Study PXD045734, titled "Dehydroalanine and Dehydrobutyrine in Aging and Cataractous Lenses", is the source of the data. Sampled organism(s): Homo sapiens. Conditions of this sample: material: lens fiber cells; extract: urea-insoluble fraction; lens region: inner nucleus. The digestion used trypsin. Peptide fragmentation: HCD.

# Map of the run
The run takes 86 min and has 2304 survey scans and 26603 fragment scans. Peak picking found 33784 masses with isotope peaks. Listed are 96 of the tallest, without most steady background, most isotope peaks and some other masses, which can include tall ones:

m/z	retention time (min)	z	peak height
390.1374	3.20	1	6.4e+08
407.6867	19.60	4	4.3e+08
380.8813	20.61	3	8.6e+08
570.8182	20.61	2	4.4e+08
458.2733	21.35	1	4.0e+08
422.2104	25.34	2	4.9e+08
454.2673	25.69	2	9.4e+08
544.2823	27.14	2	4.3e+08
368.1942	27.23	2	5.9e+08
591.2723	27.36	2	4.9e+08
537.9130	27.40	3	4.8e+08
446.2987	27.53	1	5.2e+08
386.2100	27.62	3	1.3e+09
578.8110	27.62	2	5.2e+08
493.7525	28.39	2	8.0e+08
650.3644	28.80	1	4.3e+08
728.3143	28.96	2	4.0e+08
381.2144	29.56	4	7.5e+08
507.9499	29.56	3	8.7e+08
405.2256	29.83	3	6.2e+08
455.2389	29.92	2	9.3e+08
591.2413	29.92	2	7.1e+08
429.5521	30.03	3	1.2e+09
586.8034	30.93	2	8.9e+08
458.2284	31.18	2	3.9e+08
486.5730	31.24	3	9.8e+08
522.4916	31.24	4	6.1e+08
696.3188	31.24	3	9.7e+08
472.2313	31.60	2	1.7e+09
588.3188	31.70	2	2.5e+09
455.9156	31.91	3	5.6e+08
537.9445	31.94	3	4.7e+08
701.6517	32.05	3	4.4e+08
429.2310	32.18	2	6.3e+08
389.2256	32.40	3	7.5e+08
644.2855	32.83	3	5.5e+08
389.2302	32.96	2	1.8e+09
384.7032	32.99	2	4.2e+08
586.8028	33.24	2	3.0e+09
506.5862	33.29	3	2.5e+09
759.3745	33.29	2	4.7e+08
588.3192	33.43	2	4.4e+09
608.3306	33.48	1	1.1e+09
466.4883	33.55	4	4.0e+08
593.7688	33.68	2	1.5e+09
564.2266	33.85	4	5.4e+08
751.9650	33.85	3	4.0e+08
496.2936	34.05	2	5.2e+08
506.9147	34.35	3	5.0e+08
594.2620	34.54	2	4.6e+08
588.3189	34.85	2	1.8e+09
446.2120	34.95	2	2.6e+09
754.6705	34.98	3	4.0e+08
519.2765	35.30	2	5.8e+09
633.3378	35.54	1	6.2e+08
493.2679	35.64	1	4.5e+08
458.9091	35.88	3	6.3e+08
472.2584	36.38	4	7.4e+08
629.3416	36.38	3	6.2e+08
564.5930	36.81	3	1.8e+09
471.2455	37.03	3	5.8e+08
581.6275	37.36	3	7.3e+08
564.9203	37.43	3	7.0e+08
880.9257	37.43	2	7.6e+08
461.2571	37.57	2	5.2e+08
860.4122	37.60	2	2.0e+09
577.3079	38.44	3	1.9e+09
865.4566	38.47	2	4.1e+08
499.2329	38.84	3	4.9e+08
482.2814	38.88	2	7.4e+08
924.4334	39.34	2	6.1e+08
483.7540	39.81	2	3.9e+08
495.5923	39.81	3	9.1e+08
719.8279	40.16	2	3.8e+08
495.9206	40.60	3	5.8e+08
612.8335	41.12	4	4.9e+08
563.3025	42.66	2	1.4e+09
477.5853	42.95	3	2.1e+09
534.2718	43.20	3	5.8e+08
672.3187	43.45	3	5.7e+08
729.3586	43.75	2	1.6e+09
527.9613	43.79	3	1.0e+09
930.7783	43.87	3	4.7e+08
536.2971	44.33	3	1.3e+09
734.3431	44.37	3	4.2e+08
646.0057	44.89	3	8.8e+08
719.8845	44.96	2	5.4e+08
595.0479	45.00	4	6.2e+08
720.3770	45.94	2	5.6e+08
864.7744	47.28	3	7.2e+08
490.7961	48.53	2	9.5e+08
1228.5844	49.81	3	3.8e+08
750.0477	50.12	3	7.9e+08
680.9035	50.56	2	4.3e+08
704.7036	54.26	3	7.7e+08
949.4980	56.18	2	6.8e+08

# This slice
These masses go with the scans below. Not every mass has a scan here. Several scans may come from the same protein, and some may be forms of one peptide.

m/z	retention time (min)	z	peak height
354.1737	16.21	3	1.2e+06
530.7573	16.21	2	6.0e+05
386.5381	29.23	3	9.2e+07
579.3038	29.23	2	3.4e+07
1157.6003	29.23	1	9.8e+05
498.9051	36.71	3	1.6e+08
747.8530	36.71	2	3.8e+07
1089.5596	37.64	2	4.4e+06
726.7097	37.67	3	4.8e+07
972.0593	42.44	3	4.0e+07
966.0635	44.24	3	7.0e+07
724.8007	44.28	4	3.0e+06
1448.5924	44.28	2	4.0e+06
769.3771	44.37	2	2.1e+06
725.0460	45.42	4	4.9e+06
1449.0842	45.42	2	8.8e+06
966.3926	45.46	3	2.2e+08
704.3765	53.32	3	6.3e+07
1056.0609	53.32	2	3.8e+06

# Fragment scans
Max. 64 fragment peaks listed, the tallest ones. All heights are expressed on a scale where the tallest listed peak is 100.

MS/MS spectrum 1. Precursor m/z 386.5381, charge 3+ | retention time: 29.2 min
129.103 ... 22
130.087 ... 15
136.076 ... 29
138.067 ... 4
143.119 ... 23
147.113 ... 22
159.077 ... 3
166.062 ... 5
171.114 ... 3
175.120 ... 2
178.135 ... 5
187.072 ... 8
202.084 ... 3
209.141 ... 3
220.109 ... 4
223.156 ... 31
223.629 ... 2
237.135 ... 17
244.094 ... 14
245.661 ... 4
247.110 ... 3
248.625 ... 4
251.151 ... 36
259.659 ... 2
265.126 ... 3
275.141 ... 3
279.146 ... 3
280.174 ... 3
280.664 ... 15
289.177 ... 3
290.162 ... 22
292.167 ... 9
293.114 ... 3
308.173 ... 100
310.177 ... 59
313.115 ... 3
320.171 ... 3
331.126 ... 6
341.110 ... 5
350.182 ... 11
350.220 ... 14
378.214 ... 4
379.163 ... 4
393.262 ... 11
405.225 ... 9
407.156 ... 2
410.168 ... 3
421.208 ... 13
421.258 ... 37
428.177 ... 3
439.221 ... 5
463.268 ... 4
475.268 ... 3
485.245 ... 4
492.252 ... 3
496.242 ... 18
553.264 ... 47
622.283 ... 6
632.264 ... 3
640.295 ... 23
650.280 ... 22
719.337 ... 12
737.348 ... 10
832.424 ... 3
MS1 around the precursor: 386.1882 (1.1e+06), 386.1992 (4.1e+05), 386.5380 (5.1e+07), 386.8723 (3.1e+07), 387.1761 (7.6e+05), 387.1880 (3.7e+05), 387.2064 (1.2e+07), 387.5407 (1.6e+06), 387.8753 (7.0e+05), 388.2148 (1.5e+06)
Peak annotations: y1 +K = 147.113 | y2 +Y = 310.177 | y3 +Q[Deamidated] = 439.221 | y4 +G = 496.242 | y4^2 = 248.625 | y5 +G = 553.264 | y6 +S = 640.295 | y7 +P = 737.348 | b2 +AV = 171.114 | b3 +H = 308.173 | b4 +L = 421.258 | b5^2 +P = 259.659 | y1-18 = 129.103 | y1-17 = 130.087 | y2-18 = 292.167 | y3-18 = 421.208 | y6-18 = 622.283 | y7-18 = 719.337 | y8-18 = 832.424 | y9-18^2 = 485.245 | b3-18 = 290.162 | a2 = 143.119 | a4 = 393.262 | int. GQ[Deamidated]-28 = 159.077 | int. GQ[Deamidated] = 187.072 | int. SGG = 202.084 | int. VH-28 = 209.141 | int. HL-28 = 223.156 | int. VH = 237.135 | int. GGQ[Deamidated] = 244.094 | int. HL = 251.151 | int. Q[Deamidated]Y = 293.114 | int. SGGQ[Deamidated] = 331.126 | int. VHL = 350.220 | int. GGQ[Deamidated]Y = 407.156 | int. PSGGQ[Deamidated] = 428.177 | Y immonium = 136.076
Best match: AVHLPSGGQ[Deamidated]YK (confidence 0.99)
Source protein: Gamma-crystallin S (CRYGS, P22914)

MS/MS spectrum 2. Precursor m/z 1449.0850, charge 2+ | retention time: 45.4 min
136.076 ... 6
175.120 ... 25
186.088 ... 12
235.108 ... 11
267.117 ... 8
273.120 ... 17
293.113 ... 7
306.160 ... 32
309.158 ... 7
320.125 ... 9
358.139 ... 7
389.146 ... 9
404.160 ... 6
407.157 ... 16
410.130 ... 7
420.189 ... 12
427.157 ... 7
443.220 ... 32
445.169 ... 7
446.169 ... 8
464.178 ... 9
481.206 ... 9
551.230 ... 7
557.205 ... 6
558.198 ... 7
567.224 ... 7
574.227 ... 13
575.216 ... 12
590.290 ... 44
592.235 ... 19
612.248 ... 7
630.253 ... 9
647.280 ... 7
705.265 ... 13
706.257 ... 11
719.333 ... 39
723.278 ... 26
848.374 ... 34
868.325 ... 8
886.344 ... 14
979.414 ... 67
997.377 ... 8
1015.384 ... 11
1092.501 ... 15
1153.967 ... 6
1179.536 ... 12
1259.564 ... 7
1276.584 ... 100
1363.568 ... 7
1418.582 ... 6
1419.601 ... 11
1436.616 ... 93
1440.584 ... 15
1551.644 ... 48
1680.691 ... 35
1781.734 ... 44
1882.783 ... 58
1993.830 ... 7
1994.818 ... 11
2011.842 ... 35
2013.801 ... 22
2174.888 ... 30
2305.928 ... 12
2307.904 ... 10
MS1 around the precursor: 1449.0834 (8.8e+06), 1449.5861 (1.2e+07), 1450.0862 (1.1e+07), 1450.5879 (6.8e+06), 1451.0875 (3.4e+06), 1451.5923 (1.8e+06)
Peak annotations: y1 +R = 175.120 | y2 +M = 306.160 | y3 +H = 443.220 | y4 +F = 590.290 | y5 +Q[Deamidated] = 719.333 | y6 +E = 848.374 | y7 +M = 979.414 | y8 +I = 1092.501 | y9 +S = 1179.536 | y10 +P = 1276.584 | y11 +C[Carbamidomethyl] = 1436.616 | y12 +D = 1551.644 | y13 +E = 1680.691 | y14 +T = 1781.734 | y15 +T = 1882.783 | y16 +E = 2011.842 | y17 +Y = 2174.888 | y18 +M = 2305.928 | b3 +GDF = 320.125 | b4 +S = 407.157 | b5 +G = 464.178 | b6 +Q = 592.235 | b7 +M = 723.278 | b8 +Y = 886.344 | b9 +E = 1015.384 | y10-17 = 1259.564 | y11-17 = 1419.601 | y16-18 = 1993.830 | b4-18 = 389.146 | b5-18 = 446.169 | b6-18 = 574.227 | b6-17 = 575.216 | b7-18 = 705.265 | b7-17 = 706.257 | b8-18 = 868.325 | b9-18 = 997.377 | int. GQ = 186.088 | int. FS = 235.108 | int. SGQ = 273.120 | int. YE = 293.113 | int. SGQM = 404.160 | int. FSGQ = 420.189 | Y immonium = 136.076 | y16-18 iso1 = 1994.818
Best match: GDFSGQMYETTEDC[Carbamidomethyl]PSIMEQ[Deamidated]FHMR (confidence 0.99)
Source protein: Gamma-crystallin S (CRYGS, P22914)

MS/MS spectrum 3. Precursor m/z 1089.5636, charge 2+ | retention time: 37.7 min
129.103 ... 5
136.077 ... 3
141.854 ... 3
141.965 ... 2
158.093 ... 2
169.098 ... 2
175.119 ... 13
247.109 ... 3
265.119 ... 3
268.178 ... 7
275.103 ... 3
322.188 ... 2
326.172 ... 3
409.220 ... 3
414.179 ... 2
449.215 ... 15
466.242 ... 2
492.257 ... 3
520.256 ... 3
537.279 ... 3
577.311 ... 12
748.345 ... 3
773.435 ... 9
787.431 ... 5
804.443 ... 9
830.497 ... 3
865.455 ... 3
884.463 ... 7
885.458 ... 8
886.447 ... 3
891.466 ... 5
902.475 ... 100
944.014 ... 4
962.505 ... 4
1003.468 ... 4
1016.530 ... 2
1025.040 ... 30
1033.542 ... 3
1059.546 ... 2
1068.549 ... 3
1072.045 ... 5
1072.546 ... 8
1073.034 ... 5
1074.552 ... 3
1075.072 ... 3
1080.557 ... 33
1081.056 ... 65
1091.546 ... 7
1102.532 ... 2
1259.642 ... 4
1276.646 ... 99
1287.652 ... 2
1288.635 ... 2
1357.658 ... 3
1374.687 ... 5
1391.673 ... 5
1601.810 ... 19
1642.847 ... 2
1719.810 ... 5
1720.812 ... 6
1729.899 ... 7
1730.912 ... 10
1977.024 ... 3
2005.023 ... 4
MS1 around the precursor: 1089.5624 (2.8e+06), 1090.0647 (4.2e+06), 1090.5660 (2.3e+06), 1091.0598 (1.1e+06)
Peak annotations: y1 +R = 175.119 | y2 +F = 322.188 | y3 +S = 409.220 | y4 +Q = 537.279 | y7 +PAV = 804.443 | y8 +S = 891.466 | y9 +A = 962.505 | y10 +A = 1033.542 | y12 +WG = 1276.646 | y13 +D = 1391.673 | y15 +PI = 1601.810 | y16 +K = 1729.899 | y16^2 = 865.455 | y18^2 +YR = 1025.040 | b3 +EYR = 449.215 | b4 +K = 577.311 | b7 +PID = 902.475 | b11 = 1287.652 | b12 +S = 1374.687 | b16^2 = 885.458 | y1-17 = 158.093 | y4-17 = 520.256 | y11-18 = 1072.546 | b2-18 = 275.103 | b7-18 = 884.463 | b12-17 = 1357.658 | a2 = 265.119 | p-18^2 = 1080.557 | p-17^2 = 1081.056 | int. PA = 169.098 | int. PID = 326.172 | Y immonium = 136.077 | y16 iso1 = 1730.912
Best match: EYRKPIDWGAASPAVQSFR (confidence 0.99)
Source protein: Gamma-crystallin S (CRYGS, P22914)

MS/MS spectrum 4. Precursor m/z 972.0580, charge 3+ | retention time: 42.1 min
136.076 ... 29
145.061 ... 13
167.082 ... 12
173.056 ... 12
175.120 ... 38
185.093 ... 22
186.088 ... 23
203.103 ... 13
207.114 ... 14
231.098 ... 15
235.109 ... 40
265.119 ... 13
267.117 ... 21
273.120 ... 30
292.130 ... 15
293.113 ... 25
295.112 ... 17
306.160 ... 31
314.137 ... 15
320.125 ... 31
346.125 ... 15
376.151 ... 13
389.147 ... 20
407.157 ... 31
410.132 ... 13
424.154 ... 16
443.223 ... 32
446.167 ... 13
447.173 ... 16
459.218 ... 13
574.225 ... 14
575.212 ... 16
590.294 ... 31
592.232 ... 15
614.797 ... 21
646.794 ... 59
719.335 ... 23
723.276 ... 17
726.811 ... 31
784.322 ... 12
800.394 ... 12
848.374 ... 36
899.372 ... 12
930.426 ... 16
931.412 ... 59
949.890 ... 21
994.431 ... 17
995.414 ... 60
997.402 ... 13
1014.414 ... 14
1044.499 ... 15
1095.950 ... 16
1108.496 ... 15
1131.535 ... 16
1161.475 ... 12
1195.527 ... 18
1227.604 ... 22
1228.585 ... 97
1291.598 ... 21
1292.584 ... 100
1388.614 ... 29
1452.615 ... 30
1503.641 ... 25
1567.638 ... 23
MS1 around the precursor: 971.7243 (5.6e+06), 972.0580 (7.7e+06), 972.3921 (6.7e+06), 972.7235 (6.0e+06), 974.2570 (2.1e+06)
Peak annotations: y1 +R = 175.120 | y2 +M = 306.160 | y3 +H = 443.223 | y4 +F = 590.294 | y5 +Q[Deamidated] = 719.335 | y6 +E = 848.374 | y7 +M[Oxidation] = 995.414 | y8 +I = 1108.496 | y9 +S = 1195.527 | y10 +P = 1292.584 | y10^2 = 646.794 | y11 +C[Carbamidomethyl] = 1452.615 | y11^2 = 726.811 | y12 +D = 1567.638 | y12^2 = 784.322 | y14^2 +TE = 899.372 | y15^2 +T = 949.890 | y16^2 +E = 1014.414 | y17^2 +Y = 1095.950 | y18^2 +M = 1161.475 | b2 +GD = 173.056 | b3 +F = 320.125 | b4 +S = 407.157 | b6 +GQ = 592.232 | b7 +M = 723.276 | y7-64 = 931.412 | y8-64 = 1044.499 | y9-64 = 1131.535 | y10-64 = 1228.585 | y10-64^2 = 614.797 | y11-64 = 1388.614 | y12-64 = 1503.641 | b4-18 = 389.147 | b5-18 = 446.167 | b6-18 = 574.225 | b6-17 = 575.212 | a2 = 145.061 | a3 = 292.130 | int. PS-18 = 167.082 | int. PS = 185.093 | int. GQ = 186.088 | int. TT = 203.103 | int. FS-28 = 207.114 | int. ET = 231.098 | int. FS = 235.109 | int. YE-28 = 265.119 | int. MY-28 = 267.117 | int. SGQ = 273.120 | int. YE = 293.113 | int. MY = 295.112 | int. TED = 346.125 | int. MYE = 424.154 | int. TTED = 447.173 | Y immonium = 136.076
Best match: GDFSGQMYETTEDC[Carbamidomethyl]PSIM[Oxidation]EQ[Deamidated]FHMR via the M+1 peak (confidence 0.90)
Source protein: Gamma-crystallin S (CRYGS, P22914)

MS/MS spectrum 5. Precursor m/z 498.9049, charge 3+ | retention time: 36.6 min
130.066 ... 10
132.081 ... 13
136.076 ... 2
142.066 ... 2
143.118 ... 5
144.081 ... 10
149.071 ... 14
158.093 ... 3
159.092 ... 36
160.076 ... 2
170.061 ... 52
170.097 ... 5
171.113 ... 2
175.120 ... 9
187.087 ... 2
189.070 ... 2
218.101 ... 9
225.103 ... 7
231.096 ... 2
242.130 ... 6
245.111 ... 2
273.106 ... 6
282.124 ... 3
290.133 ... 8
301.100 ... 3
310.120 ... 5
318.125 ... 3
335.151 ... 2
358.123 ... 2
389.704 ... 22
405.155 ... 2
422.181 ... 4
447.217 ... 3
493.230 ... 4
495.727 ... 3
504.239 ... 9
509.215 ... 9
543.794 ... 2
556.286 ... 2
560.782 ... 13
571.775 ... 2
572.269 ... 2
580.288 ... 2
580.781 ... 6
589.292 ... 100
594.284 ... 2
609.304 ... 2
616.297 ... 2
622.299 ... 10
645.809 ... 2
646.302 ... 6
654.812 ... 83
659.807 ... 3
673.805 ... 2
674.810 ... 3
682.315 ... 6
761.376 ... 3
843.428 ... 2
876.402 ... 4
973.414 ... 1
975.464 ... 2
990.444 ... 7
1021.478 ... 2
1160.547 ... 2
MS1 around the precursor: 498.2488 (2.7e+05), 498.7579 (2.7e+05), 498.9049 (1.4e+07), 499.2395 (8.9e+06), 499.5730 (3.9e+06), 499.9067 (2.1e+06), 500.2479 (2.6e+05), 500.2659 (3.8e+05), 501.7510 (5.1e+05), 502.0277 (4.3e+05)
Peak annotations: y1 +R = 175.120 | y2 +C[Carbamidomethyl] = 335.151 | y3 +S = 422.181 | y4 +S = 509.215 | y5 +L = 622.299 | y6^2 +R = 389.704 | y7^2 +D = 447.217 | y8^2 +N = 504.239 | y9^2 +L = 560.782 | y10^2 +G = 589.292 | y11^2 +M = 654.812 | b2 +WM = 318.125 | b10 = 1160.547 | b10^2 = 580.781 | y1-17 = 158.093 | y3-17 = 405.155 | y6-17 = 761.376 | y7-17 = 876.402 | y8-17 = 990.444 | y8-17^2 = 495.727 | y10-18^2 = 580.288 | y11-18^2 = 645.809 | y11-17^2 = 646.302 | b10-18^2 = 571.775 | b10-17^2 = 572.269 | a2 = 290.133 | p-17^3 = 493.230 | int. GL-28 = 143.118 | int. GL = 171.113 | int. MG = 189.070 | W immonium = 159.092
Best match: WMGLNDRLSSC[Carbamidomethyl]R (confidence 0.99)
Source protein: Gamma-crystallin S (CRYGS, P22914)

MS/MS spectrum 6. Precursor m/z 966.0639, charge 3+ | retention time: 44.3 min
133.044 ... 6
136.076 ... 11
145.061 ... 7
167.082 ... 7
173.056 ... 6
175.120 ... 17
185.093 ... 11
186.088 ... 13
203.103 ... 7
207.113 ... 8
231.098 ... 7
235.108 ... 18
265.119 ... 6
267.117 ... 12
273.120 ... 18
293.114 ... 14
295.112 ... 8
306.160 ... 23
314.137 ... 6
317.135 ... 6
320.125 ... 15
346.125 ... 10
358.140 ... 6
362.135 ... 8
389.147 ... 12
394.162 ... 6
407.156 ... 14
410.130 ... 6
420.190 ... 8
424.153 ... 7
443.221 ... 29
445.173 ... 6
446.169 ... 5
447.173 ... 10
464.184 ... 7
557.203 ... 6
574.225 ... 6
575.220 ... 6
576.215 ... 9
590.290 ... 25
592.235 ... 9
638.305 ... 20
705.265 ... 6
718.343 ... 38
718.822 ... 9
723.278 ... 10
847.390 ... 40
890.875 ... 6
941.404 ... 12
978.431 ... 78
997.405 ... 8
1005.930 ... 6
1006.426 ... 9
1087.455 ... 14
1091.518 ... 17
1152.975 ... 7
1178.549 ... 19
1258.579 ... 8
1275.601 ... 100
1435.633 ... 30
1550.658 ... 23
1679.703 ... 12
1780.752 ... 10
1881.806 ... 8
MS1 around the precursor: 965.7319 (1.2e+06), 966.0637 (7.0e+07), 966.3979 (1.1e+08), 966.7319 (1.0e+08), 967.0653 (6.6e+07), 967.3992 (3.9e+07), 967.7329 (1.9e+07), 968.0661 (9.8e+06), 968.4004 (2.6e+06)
Compared with scan 2, this peptide measures about 0.99 Da lighter. The peaks in common include that scan's b4, b5, b6, b7, y1, y2, y3 and y4. Shifted by that mass: scan 2's y5 to 718.343, y6 to 847.390, y7 to 978.431, y8 to 1091.518, y9 to 1178.549.
Peak annotations: y1 +R = 175.120 | y2 +M = 306.160 | y3 +H = 443.221 | y4 +F = 590.290 | y5 +Q = 718.343 | y6 +E = 847.390 | y7 +M = 978.431 | y8 +I = 1091.518 | y9 +S = 1178.549 | y10 +P = 1275.601 | y10^2 = 638.305 | y11 +C[Carbamidomethyl] = 1435.633 | y12 +D = 1550.658 | y13 +E = 1679.703 | y14 +T = 1780.752 | y14^2 = 890.875 | y15 +T = 1881.806 | y15^2 = 941.404 | y16^2 +E = 1005.930 | y17^2 +Y = 1087.455 | y18^2 +M = 1152.975 | b2 +GD = 173.056 | b3 +F = 320.125 | b4 +S = 407.156 | b5 +G = 464.184 | b6 +Q = 592.235 | b7 +M = 723.278 | y10-17 = 1258.579 | y16-17^2 = 997.405 | b4-18 = 389.147 | b5-18 = 446.169 | b6-18 = 574.225 | b7-18 = 705.265 | a2 = 145.061 | int. PS-18 = 167.082 | int. PS = 185.093 | int. GQ = 186.088 | int. TT = 203.103 | int. FS-28 = 207.113 | int. ET = 231.098 | int. FS = 235.108 | int. YE-28 = 265.119 | int. MY-28 = 267.117 | int. SGQ = 273.120 | int. YE = 293.114 | int. MY = 295.112 | int. TED = 346.125 | int. YET = 394.162 | int. FSGQ = 420.190 | int. MYE = 424.153 | int. TTED = 447.173 | C(cam) immonium = 133.044 | Y immonium = 136.076 | y16^2 iso1 = 1006.426
Best match: GDFSGQMYETTEDC[Carbamidomethyl]PSIMEQFHMR (confidence 0.99)
Source protein: Gamma-crystallin S (CRYGS, P22914)

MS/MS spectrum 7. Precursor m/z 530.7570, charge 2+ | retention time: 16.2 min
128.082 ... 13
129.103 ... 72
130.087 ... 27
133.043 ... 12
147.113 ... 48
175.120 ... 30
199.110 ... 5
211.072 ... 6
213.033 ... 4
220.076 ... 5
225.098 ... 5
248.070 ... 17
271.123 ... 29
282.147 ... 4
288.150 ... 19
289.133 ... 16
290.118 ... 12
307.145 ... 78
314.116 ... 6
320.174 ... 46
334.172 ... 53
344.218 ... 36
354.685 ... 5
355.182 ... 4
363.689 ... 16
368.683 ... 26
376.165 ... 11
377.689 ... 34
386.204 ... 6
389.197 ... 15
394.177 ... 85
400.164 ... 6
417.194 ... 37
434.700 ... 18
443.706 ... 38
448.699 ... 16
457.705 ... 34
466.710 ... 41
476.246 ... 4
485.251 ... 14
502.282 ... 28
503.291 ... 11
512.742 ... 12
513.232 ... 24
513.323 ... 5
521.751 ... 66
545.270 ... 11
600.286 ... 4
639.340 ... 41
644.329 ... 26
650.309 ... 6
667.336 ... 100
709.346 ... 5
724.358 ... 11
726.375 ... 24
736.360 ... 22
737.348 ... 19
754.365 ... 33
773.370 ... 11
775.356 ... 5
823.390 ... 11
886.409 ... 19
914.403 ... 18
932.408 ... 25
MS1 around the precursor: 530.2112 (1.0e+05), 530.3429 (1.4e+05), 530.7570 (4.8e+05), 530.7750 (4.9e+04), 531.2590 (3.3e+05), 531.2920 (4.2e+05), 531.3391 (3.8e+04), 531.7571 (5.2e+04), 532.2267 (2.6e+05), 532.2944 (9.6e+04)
Peak annotations: y1 +K = 147.113 | y2 +C[Carbamidomethyl] = 307.145 | y3 +S = 394.177 | y6 +EIH = 773.370 | b2 +MR = 288.150 | b3 +E = 417.194 | b5 +IH = 667.336 | b5^2 = 334.172 | b6 +S = 754.365 | b6^2 = 377.689 | b7 +C[Carbamidomethyl] = 914.403 | b7^2 = 457.705 | y1-18 = 129.103 | y1-17 = 130.087 | y2-18 = 289.133 | y2-17 = 290.118 | y3-18 = 376.165 | y4-18 = 513.232 | b2-17 = 271.123 | b3-17 = 400.164 | b5-17 = 650.309 | b6-18 = 736.360 | b6-17 = 737.348 | b6-18^2 = 368.683 | b7-18^2 = 448.699 | a3 = 389.197 | a5 = 639.340 | a6 = 726.375 | a7 = 886.409 | p-18^2 = 521.751 | int. SC[Carbamidomethyl]-28 = 220.076 | int. HS = 225.098 | int. SC[Carbamidomethyl] = 248.070 | C(cam) immonium = 133.043
Best match: MREIHSC[Carbamidomethyl]K (confidence 0.95)
Source protein: Gamma-crystallin S (CRYGS, P22914)

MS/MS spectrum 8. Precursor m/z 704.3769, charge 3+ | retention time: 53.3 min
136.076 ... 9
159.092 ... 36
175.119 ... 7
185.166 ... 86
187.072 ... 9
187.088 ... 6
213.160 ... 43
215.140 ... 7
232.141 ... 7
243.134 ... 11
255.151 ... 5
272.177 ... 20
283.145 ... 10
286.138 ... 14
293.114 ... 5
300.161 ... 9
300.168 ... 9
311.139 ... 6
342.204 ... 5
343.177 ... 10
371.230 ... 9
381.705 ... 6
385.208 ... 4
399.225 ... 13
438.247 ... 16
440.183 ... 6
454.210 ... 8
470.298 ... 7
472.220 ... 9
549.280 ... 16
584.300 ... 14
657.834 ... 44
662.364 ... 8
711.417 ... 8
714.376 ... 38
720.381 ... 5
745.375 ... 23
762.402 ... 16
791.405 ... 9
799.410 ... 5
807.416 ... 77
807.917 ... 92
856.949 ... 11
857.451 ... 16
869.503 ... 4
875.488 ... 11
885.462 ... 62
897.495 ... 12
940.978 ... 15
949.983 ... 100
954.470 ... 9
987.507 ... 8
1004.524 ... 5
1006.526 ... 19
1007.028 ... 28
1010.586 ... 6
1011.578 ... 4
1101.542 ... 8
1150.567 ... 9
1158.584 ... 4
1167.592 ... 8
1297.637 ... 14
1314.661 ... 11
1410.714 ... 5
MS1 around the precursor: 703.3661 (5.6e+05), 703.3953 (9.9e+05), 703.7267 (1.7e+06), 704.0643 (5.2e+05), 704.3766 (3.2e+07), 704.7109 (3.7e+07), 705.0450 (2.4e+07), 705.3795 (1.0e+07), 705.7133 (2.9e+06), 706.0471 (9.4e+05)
Peak annotations: y1 +R = 175.119 | y2 +G = 232.141 | y6 = 762.402 | y6^2 = 381.705 | y7 +L = 875.488 | y7^2 = 438.247 | y8 +E = 1004.524 | y9 +Y = 1167.592 | y9^2 = 584.300 | y10 +F = 1314.661 | y10^2 = 657.834 | y11^2 +I = 714.376 | y12^2 +W = 807.416 | y13^2 +V = 856.949 | y14^2 +G = 885.462 | y15^2 +E = 949.983 | y16^2 +L = 1006.526 | b2 +VL = 213.160 | b3 +E = 342.204 | b4 +G = 399.225 | y6-17 = 745.375 | y8-17 = 987.507 | y9-17 = 1150.567 | y10-17 = 1297.637 | y11-17 = 1410.714 | y15-18^2 = 940.978 | a2 = 185.166 | a4 = 371.230 | int. EG = 187.072 | int. LE-28 = 215.140 | int. LE = 243.134 | int. FY-28 = 283.145 | int. EGV = 286.138 | int. YE = 293.114 | int. FY = 311.139 | int. GVW = 343.177 | int. FYE = 440.183 | int. EGVW = 472.220 | Y immonium = 136.076 | W immonium = 159.092 | y12^2 iso1 = 807.917 | y13^2 iso1 = 857.451 | y16^2 iso1 = 1007.028
Best match: VLEGVWIFYELPNYRGR (confidence 0.99)
Source protein: Gamma-crystallin S (CRYGS, P22914)

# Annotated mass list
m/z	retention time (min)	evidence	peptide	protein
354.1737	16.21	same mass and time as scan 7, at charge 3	MREIHSC[Carbamidomethyl]K	CRYGS
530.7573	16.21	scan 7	MREIHSC[Carbamidomethyl]K	CRYGS
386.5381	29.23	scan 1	AVHLPSGGQ[Deamidated]YK	CRYGS
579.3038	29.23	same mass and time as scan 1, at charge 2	AVHLPSGGQ[Deamidated]YK	CRYGS
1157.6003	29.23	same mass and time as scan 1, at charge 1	AVHLPSGGQ[Deamidated]YK	CRYGS
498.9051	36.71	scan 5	WMGLNDRLSSC[Carbamidomethyl]R	CRYGS
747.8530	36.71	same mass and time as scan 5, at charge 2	WMGLNDRLSSC[Carbamidomethyl]R	CRYGS
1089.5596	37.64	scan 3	EYRKPIDWGAASPAVQSFR	CRYGS
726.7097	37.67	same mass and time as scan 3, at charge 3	EYRKPIDWGAASPAVQSFR	CRYGS
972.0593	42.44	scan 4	GDFSGQMYETTEDC[Carbamidomethyl]PSIM[Oxidation]EQ[Deamidated]FHMR via the M+1 peak	CRYGS
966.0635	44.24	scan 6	GDFSGQMYETTEDC[Carbamidomethyl]PSIMEQFHMR	CRYGS
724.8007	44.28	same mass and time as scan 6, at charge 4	GDFSGQMYETTEDC[Carbamidomethyl]PSIMEQFHMR	CRYGS
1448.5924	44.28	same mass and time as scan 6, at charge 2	GDFSGQMYETTEDC[Carbamidomethyl]PSIMEQFHMR	CRYGS
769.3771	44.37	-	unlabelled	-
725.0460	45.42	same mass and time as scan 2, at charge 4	GDFSGQMYETTEDC[Carbamidomethyl]PSIMEQ[Deamidated]FHMR	CRYGS
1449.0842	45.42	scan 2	GDFSGQMYETTEDC[Carbamidomethyl]PSIMEQ[Deamidated]FHMR	CRYGS
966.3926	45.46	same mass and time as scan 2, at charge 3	GDFSGQMYETTEDC[Carbamidomethyl]PSIMEQ[Deamidated]FHMR	CRYGS
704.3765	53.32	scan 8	VLEGVWIFYELPNYRGR	CRYGS
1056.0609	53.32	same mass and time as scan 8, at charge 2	VLEGVWIFYELPNYRGR	CRYGS

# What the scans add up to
- Scans 1, 2, 3, 4, 5, 6, 7 and 8: 6 peptides of Gamma-crystallin S (CRYGS, P22914). These scans cover residues 73-95, 102-148 and 156-174 of its 178 residues.